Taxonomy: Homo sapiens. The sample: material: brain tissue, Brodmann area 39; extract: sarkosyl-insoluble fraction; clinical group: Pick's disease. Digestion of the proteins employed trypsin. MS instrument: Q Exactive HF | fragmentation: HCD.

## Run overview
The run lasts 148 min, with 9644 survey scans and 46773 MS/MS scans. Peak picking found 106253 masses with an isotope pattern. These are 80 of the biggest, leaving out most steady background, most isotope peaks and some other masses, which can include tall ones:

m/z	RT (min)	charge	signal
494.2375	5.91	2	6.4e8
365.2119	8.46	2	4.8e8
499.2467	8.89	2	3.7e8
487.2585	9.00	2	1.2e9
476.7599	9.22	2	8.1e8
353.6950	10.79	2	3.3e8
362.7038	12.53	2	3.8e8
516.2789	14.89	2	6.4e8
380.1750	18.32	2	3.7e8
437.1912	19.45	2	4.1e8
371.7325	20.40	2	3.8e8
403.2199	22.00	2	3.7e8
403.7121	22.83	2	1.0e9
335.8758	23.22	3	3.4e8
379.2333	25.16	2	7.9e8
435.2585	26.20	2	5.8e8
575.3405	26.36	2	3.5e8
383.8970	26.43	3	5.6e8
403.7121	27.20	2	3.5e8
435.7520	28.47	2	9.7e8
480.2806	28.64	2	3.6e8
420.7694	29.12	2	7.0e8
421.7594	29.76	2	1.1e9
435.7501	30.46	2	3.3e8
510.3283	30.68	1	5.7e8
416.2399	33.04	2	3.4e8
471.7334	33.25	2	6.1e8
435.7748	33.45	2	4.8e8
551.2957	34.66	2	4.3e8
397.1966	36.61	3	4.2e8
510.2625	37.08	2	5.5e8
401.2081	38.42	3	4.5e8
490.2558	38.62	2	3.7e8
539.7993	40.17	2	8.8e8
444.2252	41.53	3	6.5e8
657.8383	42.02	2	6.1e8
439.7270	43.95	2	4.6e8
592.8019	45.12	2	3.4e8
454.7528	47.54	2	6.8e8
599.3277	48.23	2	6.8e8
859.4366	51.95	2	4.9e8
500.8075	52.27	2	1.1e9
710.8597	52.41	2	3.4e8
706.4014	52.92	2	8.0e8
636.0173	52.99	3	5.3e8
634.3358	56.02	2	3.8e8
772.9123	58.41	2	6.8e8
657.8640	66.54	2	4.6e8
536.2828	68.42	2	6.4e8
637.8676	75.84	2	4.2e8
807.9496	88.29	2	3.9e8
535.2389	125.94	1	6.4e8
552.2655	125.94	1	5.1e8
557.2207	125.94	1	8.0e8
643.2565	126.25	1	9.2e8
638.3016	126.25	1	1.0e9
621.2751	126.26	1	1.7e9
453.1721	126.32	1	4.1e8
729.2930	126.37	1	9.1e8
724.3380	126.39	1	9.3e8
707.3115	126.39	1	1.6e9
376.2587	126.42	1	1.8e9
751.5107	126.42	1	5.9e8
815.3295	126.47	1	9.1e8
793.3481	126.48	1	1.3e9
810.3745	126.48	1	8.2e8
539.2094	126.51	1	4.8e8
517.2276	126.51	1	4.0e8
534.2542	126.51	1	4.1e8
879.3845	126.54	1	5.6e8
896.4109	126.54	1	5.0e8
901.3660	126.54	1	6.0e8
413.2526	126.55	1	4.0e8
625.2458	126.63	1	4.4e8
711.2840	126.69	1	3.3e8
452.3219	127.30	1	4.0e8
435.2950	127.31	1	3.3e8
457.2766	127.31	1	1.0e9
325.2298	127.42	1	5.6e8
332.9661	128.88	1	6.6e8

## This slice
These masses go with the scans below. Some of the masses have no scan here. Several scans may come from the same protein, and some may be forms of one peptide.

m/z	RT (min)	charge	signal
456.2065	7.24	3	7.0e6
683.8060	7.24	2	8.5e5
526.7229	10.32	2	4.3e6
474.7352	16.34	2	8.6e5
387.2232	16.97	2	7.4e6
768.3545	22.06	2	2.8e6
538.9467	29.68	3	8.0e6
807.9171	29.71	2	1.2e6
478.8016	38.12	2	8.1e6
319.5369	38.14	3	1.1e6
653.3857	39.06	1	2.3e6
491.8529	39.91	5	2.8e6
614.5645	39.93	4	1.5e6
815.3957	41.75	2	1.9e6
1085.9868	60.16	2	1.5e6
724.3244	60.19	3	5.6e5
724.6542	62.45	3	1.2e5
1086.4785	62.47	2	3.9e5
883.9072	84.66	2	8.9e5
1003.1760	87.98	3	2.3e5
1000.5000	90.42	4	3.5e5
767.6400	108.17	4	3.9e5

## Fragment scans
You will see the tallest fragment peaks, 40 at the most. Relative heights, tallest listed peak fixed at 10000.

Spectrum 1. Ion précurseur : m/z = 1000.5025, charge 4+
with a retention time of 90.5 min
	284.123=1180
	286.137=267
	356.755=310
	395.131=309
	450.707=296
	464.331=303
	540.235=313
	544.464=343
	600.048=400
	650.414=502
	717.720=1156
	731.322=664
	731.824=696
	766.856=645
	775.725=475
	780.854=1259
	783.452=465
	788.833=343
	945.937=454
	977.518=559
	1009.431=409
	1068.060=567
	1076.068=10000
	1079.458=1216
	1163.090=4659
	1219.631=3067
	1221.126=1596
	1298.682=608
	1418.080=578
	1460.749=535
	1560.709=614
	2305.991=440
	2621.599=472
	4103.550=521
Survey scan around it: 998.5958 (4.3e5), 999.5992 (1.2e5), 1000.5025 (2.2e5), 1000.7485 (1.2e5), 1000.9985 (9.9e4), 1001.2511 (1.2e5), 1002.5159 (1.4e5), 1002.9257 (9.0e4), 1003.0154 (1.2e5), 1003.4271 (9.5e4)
Identified fragments: 1076.068 y18^2; 717.720 y18^3; 1163.090 y19^2; 775.725 y19^3; 1219.631 y20^2; 284.123 b3; 1079.458 b11; 540.235 b11^2; 731.322 b15^2; 1560.709 b16; 780.854 b16^2; 286.137 internal DLG; 731.824 b15^2+i
Candidate: APDAGGC(pam)LHADPDLGVLC(pam)PTGC(pam)QLQEALLQQERPIR at M+1
Confidence in the match: tentative, 60%
Lower-ranked matches: other [tentative, 40%]

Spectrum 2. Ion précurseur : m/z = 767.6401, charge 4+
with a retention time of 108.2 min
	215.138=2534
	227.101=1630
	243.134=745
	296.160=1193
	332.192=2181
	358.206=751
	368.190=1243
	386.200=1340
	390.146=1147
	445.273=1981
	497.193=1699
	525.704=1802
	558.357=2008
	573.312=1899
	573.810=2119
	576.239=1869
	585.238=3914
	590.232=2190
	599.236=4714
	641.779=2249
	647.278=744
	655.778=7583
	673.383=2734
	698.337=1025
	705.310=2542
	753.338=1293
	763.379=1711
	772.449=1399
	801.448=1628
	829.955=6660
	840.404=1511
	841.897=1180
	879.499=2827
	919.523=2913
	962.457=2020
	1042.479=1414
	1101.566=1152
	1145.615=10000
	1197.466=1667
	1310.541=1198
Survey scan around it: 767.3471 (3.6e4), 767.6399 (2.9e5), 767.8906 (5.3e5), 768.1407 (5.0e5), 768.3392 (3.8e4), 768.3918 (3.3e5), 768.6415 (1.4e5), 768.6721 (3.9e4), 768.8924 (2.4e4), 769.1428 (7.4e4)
Identified fragments: 332.192 y3; 445.273 y4; 558.357 y5; 673.383 y6; 772.449 y7; 919.523 y8; 1145.615 y10; 573.312 y10^2; 801.448 y15^2; 829.955 y16^2; 879.499 y17^2; 243.134 b2; 840.404 b8; 1197.466 b11; 1310.541 b12; 296.160 b3-H2O; 215.138 a2; 763.379 precursor-NH3^4; 227.101 internal PE; 573.810 y10^2+i
Candidate: ELASQPDVDGFLVGGASLKPEFVDIINAK plus a calcium ion in place of two protons (+37.947 Da), site not determined
Confidence in the match: tentative, 40%
Lower-ranked matches: other [tentative, 60%]

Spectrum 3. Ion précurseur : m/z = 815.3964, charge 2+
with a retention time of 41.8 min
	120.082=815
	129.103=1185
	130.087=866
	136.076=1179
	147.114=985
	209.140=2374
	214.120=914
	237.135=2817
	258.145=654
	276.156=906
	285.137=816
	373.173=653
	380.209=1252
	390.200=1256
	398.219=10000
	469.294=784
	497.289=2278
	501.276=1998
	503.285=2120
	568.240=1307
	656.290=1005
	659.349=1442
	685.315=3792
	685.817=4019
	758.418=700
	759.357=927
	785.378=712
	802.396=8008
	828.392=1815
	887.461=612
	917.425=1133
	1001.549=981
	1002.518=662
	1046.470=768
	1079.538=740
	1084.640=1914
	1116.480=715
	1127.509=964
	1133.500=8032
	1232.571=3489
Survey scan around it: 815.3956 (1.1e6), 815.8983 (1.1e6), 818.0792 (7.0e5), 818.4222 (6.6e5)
Identified fragments: 147.114 y1; 276.156 y2; 390.200 y3; 503.285 y4; 802.396 y7; 917.425 y8; 1046.470 y9; 1133.500 y10; 1232.571 y11; 685.315 y12^2; 398.219 b3; 497.289 b4; 828.392 b7; 1127.509 b10; 129.103 y1-H2O; 130.087 y1-NH3; 258.145 y2-H2O; 373.173 y3-NH3; 785.378 y7-NH3; 1116.480 y10-NH3; 380.209 b3-H2O; 469.294 a4; 209.140 internal HV-CO; 237.135 internal HV; 285.137 internal FH; 656.290 internal PSDLNE; 120.082 imm(F); 685.817 y12^2+i
Candidate: LFHVSEDPSDLNEK
Confidence in the match: fairly confident, 90%

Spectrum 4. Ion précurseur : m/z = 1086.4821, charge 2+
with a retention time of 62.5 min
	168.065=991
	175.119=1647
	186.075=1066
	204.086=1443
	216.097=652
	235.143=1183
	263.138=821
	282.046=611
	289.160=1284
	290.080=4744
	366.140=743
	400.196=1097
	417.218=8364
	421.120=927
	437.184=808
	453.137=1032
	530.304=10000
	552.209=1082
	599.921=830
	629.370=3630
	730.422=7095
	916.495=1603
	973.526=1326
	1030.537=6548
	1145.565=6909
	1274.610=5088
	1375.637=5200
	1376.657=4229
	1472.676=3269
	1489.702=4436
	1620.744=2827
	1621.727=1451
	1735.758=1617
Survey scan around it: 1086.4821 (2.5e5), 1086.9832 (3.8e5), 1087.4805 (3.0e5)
Identified fragments: 175.119 y1; 289.160 y2; 417.218 y3; 530.304 y4; 629.370 y5; 730.422 y6; 916.495 y7; 973.526 y8; 1030.537 y9; 1145.565 y10; 1274.610 y11; 1375.637 y12; 1489.702 y13; 1620.744 y14; 1735.758 y15; 263.138 b2; 437.184 b3; 552.209 b4; 400.196 y3-NH3; 1472.676 y13-NH3; 235.143 a2; 216.097 internal NT; 290.080 internal C(pam)D; 421.120 internal C(pam)DM
Candidate: VYC(pam)DMNTEN(deam)GGWTVIQNR
Confidence in the match: confident, 99%

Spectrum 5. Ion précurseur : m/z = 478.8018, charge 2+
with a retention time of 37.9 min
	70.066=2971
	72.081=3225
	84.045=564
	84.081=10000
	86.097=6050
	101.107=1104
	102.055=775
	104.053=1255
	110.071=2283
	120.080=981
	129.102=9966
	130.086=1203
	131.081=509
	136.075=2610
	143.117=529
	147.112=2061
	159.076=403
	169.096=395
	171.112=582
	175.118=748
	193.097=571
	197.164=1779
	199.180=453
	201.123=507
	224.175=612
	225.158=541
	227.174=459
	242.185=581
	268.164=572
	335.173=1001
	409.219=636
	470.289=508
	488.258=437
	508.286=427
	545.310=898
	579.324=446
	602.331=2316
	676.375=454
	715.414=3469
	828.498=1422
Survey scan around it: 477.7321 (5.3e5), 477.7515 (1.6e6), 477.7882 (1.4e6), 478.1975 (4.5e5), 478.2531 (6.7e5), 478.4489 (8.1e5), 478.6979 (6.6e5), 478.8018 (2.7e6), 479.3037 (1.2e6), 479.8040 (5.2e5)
Identified fragments: 147.112 y1; 335.173 y3; 545.310 y5; 602.331 y6; 715.414 y7; 828.498 y8; 242.185 b2; 129.102 y1-H2O; 130.086 y1-NH3; 224.175 b2-H2O; 225.158 b2-NH3; 101.107 a1; 470.289 precursor-NH3^2; 268.164 internal LGP; 70.066 imm(P); 84.081 imm(K-NH3); 86.097 imm(L/I); 104.053 imm(M)
Candidate: KLLGPLGMK
Confidence in the match: confident, 99%

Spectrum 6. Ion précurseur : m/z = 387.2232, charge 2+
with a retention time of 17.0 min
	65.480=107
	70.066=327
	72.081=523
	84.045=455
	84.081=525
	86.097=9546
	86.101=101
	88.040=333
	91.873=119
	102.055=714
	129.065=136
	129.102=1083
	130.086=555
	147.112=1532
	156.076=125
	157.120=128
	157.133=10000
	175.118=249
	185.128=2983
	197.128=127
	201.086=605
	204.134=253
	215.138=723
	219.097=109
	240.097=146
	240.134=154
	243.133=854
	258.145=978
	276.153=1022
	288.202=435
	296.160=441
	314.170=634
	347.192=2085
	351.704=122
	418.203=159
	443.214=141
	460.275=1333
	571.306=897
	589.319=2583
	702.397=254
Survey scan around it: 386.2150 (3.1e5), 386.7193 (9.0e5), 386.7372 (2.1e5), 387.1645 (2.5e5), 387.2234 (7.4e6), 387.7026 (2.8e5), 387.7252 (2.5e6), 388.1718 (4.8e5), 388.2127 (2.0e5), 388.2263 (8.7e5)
Identified fragments: 147.112 y1; 276.153 y2; 347.192 y3; 460.275 y4; 589.319 y5; 702.397 y6; 351.704 y6^2; 185.128 b2; 314.170 b3; 129.102 y1-H2O; 130.086 y1-NH3; 258.145 y2-H2O; 571.306 y5-H2O; 296.160 b3-H2O; 157.133 a2; 201.086 internal AE; 215.138 internal LE-CO; 243.133 internal LE; 443.214 internal EIAE; 84.045 imm(E-H2O); 84.081 imm(K-NH3); 86.097 imm(L/I); 102.055 imm(E)
Candidate: ALEIAEK
Confidence in the match: confident, 99%

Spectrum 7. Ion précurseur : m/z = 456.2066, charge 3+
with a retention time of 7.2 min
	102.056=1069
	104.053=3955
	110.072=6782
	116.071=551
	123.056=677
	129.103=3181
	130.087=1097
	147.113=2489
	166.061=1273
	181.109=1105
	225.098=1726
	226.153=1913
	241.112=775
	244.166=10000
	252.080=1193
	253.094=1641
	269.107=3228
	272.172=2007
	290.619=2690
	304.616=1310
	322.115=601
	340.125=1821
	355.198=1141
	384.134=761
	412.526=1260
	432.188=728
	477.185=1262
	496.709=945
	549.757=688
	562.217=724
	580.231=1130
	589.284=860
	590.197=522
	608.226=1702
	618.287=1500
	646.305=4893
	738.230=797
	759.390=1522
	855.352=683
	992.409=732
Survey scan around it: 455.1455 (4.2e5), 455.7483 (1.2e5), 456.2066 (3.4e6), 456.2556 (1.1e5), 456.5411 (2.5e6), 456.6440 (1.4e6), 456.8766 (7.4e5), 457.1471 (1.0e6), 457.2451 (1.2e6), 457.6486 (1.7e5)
Identified fragments: 147.113 y1; 244.166 y2; 589.284 y5; 646.305 y6; 759.390 y7; 549.757 y10^2; 618.287 y11^2; 412.526 y11^3; 269.107 b2; 384.134 b3; 608.226 b5; 304.616 b5^2; 129.103 y1-H2O; 130.087 y1-NH3; 226.153 y2-H2O; 355.198 y3-H2O; 241.112 a2; 580.231 a5; 225.098 internal SH; 253.094 internal HD; 322.115 internal HDS-H2O; 340.125 internal HDS; 477.185 internal HDSH; 102.056 imm(E); 104.053 imm(M); 110.072 imm(H)
Candidate: MHDSHLGSEEPK
Confidence in the match: confident, 99%

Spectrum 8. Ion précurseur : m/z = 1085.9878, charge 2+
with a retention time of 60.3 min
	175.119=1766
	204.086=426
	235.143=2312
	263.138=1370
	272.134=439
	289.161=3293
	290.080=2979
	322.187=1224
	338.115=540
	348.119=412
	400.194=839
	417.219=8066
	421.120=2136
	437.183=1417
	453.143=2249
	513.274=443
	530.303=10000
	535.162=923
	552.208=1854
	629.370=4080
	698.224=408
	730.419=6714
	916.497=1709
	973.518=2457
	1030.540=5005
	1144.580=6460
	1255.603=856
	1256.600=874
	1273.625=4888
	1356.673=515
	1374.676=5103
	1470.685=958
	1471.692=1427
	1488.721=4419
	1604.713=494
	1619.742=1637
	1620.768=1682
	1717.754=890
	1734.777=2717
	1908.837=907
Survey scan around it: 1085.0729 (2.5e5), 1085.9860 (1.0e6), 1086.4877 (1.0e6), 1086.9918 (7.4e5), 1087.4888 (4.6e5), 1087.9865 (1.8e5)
Relative to scan 4, the neutral mass is about 0.99 Da lighter. Recurring here: that scan's y2, y3, y4, y5, y6, y7, y8 and y9. Moved by the same mass: that scan's y10 to 1144.580, y11 to 1273.625, y12 to 1374.676, y13 to 1488.721, y14 to 1619.742.
Identified fragments: 175.119 y1; 289.161 y2; 417.219 y3; 530.303 y4; 629.370 y5; 730.419 y6; 916.497 y7; 973.518 y8; 1030.540 y9; 1144.580 y10; 1273.625 y11; 1374.676 y12; 1488.721 y13; 1619.742 y14; 1734.777 y15; 1908.837 y16; 263.138 b2; 437.183 b3; 552.208 b4; 272.134 y2-NH3; 400.194 y3-NH3; 513.274 y4-NH3; 1255.603 y11-H2O; 1256.600 y11-NH3; 1471.692 y13-NH3; 1717.754 y15-NH3; 235.143 a2; 290.080 internal C(pam)D; 338.115 internal YC(pam); 421.120 internal C(pam)DM; 453.143 internal YC(pam)D; 535.162 internal C(pam)DMN
Candidate: VYC(pam)DMNTENGGWTVIQNR
Confidence in the match: confident, 99%

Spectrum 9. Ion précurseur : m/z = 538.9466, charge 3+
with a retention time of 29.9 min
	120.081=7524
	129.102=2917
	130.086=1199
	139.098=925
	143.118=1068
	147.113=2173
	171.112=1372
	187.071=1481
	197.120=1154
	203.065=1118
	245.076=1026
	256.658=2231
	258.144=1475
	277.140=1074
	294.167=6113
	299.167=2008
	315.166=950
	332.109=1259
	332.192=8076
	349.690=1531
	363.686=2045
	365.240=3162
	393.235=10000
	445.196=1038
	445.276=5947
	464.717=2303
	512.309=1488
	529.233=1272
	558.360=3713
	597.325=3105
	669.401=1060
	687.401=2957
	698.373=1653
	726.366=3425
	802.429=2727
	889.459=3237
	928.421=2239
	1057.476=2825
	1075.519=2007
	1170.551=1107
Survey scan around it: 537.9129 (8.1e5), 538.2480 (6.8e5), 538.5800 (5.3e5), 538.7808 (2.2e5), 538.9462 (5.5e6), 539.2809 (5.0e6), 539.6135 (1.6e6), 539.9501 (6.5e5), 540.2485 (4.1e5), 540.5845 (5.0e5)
Identified fragments: 147.113 y1; 332.192 y3; 445.276 y4; 558.360 y5; 687.401 y6; 802.429 y7; 889.459 y8; 1075.519 y10; 294.167 b2; 393.235 b3; 197.120 b3^2; 597.325 b5; 299.167 b5^2; 726.366 b6; 363.686 b6^2; 928.421 b8; 464.717 b8^2; 1057.476 b9; 529.233 b9^2; 1170.551 b10; 129.102 y1-H2O; 130.086 y1-NH3; 258.144 y2-NH3; 315.166 y3-NH3; 277.140 b2-NH3; 365.240 a3; 698.373 a6; 143.118 internal IG-CO; 171.112 internal IG; 187.071 internal GE; 203.065 internal SD; 245.076 internal DE; 332.109 internal ESD; 120.081 imm(F)
Candidate: RHVFGESDELIGQK
Confidence in the match: confident, 99%

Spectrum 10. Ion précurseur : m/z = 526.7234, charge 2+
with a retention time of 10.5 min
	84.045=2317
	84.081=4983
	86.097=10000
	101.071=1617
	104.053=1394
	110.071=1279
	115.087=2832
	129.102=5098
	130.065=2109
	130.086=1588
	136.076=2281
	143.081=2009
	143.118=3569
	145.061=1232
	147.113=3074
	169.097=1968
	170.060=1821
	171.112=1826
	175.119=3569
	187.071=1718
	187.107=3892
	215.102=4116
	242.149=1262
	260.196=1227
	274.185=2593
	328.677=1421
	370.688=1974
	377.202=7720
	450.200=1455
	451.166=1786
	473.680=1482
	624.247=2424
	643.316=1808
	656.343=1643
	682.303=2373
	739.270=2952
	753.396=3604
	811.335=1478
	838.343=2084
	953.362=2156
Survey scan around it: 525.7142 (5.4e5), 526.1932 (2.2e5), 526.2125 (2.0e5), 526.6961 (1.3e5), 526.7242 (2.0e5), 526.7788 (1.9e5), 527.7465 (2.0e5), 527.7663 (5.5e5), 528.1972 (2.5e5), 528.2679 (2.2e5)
Identified fragments: 147.113 y1; 450.200 y3; 624.247 y4; 739.270 y5; 838.343 y6; 953.362 y7; 215.102 b2; 129.102 y1-H2O; 130.086 y1-NH3; 187.107 a2; 84.045 imm(E-H2O); 84.081 imm(K-NH3)
Candidate: VDVDC(pam)C(pam)EK
Confidence in the match: confident, 99%

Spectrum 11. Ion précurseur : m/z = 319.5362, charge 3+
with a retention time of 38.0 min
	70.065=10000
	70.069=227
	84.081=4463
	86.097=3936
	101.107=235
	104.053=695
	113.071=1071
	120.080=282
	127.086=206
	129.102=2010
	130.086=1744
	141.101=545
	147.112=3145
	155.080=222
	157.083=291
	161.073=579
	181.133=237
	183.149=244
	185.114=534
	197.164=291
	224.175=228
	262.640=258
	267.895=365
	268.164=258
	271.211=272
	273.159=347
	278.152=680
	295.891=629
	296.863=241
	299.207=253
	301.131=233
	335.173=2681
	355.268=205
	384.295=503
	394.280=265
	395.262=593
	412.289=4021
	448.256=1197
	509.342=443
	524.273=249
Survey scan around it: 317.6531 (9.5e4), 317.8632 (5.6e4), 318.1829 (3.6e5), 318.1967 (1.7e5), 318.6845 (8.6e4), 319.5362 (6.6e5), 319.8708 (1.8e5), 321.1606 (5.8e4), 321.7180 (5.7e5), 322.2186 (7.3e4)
Identified fragments: 147.112 y1; 278.152 y2; 335.173 y3; 448.256 y4; 273.159 y5^2; 355.268 b3; 412.289 b4; 509.342 b5; 129.102 y1-H2O; 130.086 y1-NH3; 224.175 b2-H2O; 394.280 b4-H2O; 395.262 b4-NH3; 101.107 a1; 384.295 a4; 127.086 internal GP-CO; 155.080 internal GP; 268.164 internal LGP; 70.065 imm(P); 84.081 imm(K-NH3); 86.097 imm(L/I); 104.053 imm(M)
Candidate: KLLGPLGMK
Confidence in the match: confident, 99%

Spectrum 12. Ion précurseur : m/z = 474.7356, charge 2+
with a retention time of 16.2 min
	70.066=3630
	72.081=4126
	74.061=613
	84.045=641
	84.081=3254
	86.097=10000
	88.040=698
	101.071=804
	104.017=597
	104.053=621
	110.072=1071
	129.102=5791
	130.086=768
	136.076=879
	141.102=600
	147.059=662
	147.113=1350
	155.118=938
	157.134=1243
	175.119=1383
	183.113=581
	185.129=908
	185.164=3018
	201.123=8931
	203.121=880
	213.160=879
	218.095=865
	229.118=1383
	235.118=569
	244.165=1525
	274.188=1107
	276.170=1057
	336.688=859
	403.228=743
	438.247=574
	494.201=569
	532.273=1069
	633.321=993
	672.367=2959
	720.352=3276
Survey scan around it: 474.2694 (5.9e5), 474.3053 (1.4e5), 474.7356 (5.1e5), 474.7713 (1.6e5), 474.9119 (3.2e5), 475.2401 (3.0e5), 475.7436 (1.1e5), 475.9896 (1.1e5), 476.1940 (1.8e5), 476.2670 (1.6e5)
Identified fragments: 175.119 y1; 274.188 y2; 403.228 y3; 532.273 y4; 633.321 y5; 720.352 y6; 229.118 b2; 88.040 a1; 201.123 a2; 72.081 imm(V); 74.061 imm(T); 84.045 imm(E-H2O); 86.097 imm(L/I)
Candidate: DLSTEEVR
Confidence in the match: confident, 99%

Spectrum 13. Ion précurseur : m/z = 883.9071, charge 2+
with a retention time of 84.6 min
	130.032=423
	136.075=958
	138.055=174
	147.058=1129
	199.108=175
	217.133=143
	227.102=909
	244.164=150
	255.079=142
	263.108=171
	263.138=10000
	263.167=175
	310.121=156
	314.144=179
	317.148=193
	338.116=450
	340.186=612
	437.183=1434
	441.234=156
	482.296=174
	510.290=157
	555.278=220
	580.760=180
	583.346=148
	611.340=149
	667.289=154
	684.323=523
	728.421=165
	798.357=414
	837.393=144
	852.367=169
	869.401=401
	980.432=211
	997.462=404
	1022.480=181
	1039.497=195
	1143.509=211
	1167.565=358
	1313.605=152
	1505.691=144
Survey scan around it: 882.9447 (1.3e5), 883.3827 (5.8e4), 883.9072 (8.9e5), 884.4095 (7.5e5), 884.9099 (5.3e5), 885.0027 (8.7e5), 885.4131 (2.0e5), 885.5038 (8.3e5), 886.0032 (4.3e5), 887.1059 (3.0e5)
Identified fragments: 263.138 y2; 437.183 y3; 510.290 b5; 611.340 b6; 1039.497 b10; 1167.565 b11; 837.393 b8-NH3; 1022.480 b10-NH3; 1313.605 b12-NH3; 482.296 a5; 583.346 a6; 199.108 internal PE-CO; 227.102 internal PE; 310.121 internal YC(pam)-CO; 314.144 internal NAQ; 338.116 internal YC(pam); 340.186 internal LPE; 441.234 internal PELT; 555.278 internal PELTN; 136.075 imm(Y)
Candidate: GLPELTNENAQYC(pam)PF
Confidence in the match: fairly confident, 90%

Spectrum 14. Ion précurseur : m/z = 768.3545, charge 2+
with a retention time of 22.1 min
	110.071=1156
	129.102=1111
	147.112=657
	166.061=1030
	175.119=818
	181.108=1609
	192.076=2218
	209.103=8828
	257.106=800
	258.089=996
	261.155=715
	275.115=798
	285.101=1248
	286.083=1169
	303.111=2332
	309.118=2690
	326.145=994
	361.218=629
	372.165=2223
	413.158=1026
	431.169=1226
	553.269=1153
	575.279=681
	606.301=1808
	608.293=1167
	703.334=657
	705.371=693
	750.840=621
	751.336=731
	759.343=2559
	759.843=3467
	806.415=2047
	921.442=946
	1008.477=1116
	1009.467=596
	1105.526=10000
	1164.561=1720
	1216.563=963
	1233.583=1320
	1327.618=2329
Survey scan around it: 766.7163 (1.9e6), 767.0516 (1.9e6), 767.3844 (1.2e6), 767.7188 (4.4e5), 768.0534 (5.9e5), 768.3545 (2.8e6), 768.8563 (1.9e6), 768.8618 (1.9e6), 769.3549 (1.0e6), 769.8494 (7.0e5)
Identified fragments: 175.119 y1; 361.218 y3; 606.301 y5; 705.371 y6; 806.415 y7; 921.442 y8; 1008.477 y9; 1105.526 y10; 553.269 y10^2; 1233.583 y11; 303.111 b2; 431.169 b3; 1216.563 y11-NH3; 608.293 y11-H2O^2; 285.101 b2-H2O; 286.083 b2-NH3; 413.158 b3-H2O; 275.115 a2; 759.343 precursor-H2O^2; 759.843 precursor-H2O^2+i
Candidate: QC(pam)QPSDTVC(pam)ASVR
Confidence in the match: confident, 99%

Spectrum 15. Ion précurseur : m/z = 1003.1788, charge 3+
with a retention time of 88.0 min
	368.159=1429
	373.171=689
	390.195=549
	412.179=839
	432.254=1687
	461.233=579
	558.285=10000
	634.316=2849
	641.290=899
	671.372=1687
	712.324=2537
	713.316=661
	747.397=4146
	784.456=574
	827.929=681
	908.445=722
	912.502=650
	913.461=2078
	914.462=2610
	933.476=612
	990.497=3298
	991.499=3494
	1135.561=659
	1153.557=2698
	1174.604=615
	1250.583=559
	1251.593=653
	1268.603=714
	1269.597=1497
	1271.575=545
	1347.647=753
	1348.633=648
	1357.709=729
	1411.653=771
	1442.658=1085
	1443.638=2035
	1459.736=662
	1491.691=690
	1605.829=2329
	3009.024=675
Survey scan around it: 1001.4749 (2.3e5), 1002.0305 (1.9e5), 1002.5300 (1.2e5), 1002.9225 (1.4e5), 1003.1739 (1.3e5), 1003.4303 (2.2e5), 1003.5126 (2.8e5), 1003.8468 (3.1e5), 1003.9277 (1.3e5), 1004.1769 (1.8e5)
Identified fragments: 390.195 y3; 461.233 y4; 558.285 y5; 671.372 y6; 784.456 y7; 912.502 y8; 1357.709 y12; 641.290 b6; 712.324 b7; 908.445 b9; 1135.561 b11; 1250.583 b12; 373.171 y3-NH3; 412.179 internal PAQD; 1251.593 b12+i
Candidate: SPQAQEAPVNIDEGLTGC(pam)TIQLLPAQDK
Confidence in the match: fairly confident, 90%

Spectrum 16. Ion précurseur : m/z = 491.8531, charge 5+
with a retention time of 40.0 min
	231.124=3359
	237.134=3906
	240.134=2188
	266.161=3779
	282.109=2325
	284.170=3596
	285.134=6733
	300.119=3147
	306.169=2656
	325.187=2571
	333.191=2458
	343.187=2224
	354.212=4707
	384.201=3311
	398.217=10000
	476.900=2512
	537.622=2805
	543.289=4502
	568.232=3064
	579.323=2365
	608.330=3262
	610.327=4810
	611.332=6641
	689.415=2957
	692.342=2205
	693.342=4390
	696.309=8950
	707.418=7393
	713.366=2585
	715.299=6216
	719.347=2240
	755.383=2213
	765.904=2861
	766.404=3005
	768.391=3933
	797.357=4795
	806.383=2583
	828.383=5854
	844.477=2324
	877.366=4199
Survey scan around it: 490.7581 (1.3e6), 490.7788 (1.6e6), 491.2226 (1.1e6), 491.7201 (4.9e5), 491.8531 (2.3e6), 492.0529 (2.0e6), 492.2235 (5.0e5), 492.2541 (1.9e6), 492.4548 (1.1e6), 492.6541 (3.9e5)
Identified fragments: 284.170 y2; 707.418 y6; 354.212 y6^2; 844.477 y7; 608.330 y10^2; 765.904 y13^2; 543.289 y14^3; 398.217 b3; 713.366 b6; 828.383 b7; 806.383 b14^2; 266.161 y2-H2O; 282.109 internal DPS-H2O; 300.119 internal DPS; 325.187 internal PNL; 384.201 internal FHV; 766.404 y13^2+i
Candidate: LFHVSEDPSDLNEKHPNLVHK
Confidence in the match: fairly confident, 90%

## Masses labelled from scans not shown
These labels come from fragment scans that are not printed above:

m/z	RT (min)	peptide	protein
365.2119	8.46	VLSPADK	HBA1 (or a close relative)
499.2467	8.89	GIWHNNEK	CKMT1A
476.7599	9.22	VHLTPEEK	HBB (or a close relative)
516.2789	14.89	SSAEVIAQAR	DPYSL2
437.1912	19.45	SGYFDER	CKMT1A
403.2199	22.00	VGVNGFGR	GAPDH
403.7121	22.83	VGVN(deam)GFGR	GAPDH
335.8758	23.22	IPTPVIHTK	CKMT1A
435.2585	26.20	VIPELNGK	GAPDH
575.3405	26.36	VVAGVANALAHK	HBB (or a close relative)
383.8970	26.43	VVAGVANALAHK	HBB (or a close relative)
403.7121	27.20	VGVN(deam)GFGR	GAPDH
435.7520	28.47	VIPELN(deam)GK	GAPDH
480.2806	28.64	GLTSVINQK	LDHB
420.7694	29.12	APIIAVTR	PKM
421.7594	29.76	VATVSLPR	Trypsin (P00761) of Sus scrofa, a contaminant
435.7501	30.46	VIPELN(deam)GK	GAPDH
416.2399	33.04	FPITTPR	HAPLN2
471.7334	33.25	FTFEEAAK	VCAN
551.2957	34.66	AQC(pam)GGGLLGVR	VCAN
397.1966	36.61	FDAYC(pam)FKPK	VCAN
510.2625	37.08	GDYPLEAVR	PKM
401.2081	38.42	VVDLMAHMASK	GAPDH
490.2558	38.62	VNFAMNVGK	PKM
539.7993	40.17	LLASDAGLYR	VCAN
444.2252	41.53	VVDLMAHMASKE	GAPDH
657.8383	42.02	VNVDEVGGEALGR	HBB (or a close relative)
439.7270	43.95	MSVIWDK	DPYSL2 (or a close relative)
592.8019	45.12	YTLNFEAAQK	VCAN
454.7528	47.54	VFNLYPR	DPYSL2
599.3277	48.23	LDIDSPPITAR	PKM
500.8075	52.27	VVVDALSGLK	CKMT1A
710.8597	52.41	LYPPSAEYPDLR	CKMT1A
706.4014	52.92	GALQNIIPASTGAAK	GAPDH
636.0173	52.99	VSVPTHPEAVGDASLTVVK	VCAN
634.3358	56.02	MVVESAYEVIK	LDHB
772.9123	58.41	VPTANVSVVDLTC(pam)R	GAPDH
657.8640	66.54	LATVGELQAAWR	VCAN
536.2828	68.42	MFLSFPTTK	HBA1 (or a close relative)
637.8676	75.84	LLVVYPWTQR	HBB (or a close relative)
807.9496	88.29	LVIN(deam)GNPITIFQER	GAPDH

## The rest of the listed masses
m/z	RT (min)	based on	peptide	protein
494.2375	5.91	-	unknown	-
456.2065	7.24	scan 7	MHDSHLGSEEPK	SLC1A2
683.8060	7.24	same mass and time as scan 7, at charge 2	MHDSHLGSEEPK	SLC1A2
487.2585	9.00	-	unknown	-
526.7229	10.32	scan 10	VDVDC(pam)C(pam)EK	LY6H
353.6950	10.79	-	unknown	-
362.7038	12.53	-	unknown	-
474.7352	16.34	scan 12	DLSTEEVR	MAP1A
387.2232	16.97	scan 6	ALEIAEK	AGL
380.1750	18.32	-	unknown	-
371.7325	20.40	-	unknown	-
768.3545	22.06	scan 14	QC(pam)QPSDTVC(pam)ASVR	LY6H
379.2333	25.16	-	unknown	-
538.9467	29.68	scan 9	RHVFGESDELIGQK	TPI1
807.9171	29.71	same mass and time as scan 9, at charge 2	RHVFGESDELIGQK	TPI1
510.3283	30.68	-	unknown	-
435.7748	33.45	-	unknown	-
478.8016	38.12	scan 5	KLLGPLGMK	AGL
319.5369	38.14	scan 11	KLLGPLGMK	AGL
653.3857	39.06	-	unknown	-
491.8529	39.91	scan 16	LFHVSEDPSDLNEKHPNLVHK	AGL
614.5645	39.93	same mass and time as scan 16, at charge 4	LFHVSEDPSDLNEKHPNLVHK	AGL
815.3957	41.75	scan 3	LFHVSEDPSDLNEK	AGL
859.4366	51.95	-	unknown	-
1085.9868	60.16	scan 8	VYC(pam)DMNTENGGWTVIQNR	FGB
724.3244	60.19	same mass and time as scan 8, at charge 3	VYC(pam)DMNTENGGWTVIQNR	FGB
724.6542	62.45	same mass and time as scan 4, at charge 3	VYC(pam)DMNTEN(deam)GGWTVIQNR	FGB
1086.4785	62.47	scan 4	VYC(pam)DMNTEN(deam)GGWTVIQNR	FGB
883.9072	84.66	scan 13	GLPELTNENAQYC(pam)PF	AGL
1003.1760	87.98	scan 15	SPQAQEAPVNIDEGLTGC(pam)TIQLLPAQDK	MAP1A
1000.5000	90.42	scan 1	APDAGGC(pam)LHADPDLGVLC(pam)PTGC(pam)QLQEALLQQERPIR at M+1 (uncertain)	FGB, if the peptide is right
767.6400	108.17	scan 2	ELASQPDVDGFLVGGASLKPEFVDIINAK, carrying a calcium ion in place of two protons (+37.947 Da) at an undetermined site (only a guess)	TPI1, if the peptide is right
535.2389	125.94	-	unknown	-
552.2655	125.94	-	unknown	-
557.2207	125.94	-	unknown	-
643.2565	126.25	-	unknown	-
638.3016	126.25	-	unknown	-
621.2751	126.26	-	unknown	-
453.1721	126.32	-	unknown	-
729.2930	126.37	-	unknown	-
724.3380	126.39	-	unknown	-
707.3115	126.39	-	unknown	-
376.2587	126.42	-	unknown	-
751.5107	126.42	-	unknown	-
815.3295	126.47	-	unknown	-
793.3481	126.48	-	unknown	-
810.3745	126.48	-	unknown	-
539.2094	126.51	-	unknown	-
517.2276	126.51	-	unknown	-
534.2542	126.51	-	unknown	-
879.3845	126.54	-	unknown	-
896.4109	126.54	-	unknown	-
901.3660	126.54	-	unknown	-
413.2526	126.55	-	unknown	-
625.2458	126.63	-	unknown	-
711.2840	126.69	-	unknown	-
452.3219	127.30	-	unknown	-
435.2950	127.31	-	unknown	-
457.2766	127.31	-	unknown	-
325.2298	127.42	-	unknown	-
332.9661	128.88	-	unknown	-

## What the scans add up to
- Scans 3, 5, 6, 11, 13 and 16: 5 peptides of Glycogen debranching enzyme (AGL, P35573). These scans cover residues 1338-1358, 1400-1415 and 1499-1513 of its 1532 residues.
- Scans 10 and 14: 2 peptides of Lymphocyte antigen 6H (LY6H, O94772). These scans cover residues 44-56 and 100-107 of its 140 residues.
- Scans 12 and 15: 2 peptides of Microtubule-associated protein 1A (MAP1A, P78559). These scans cover residues 1069-1096 and 2465-2472 of its 2803 residues.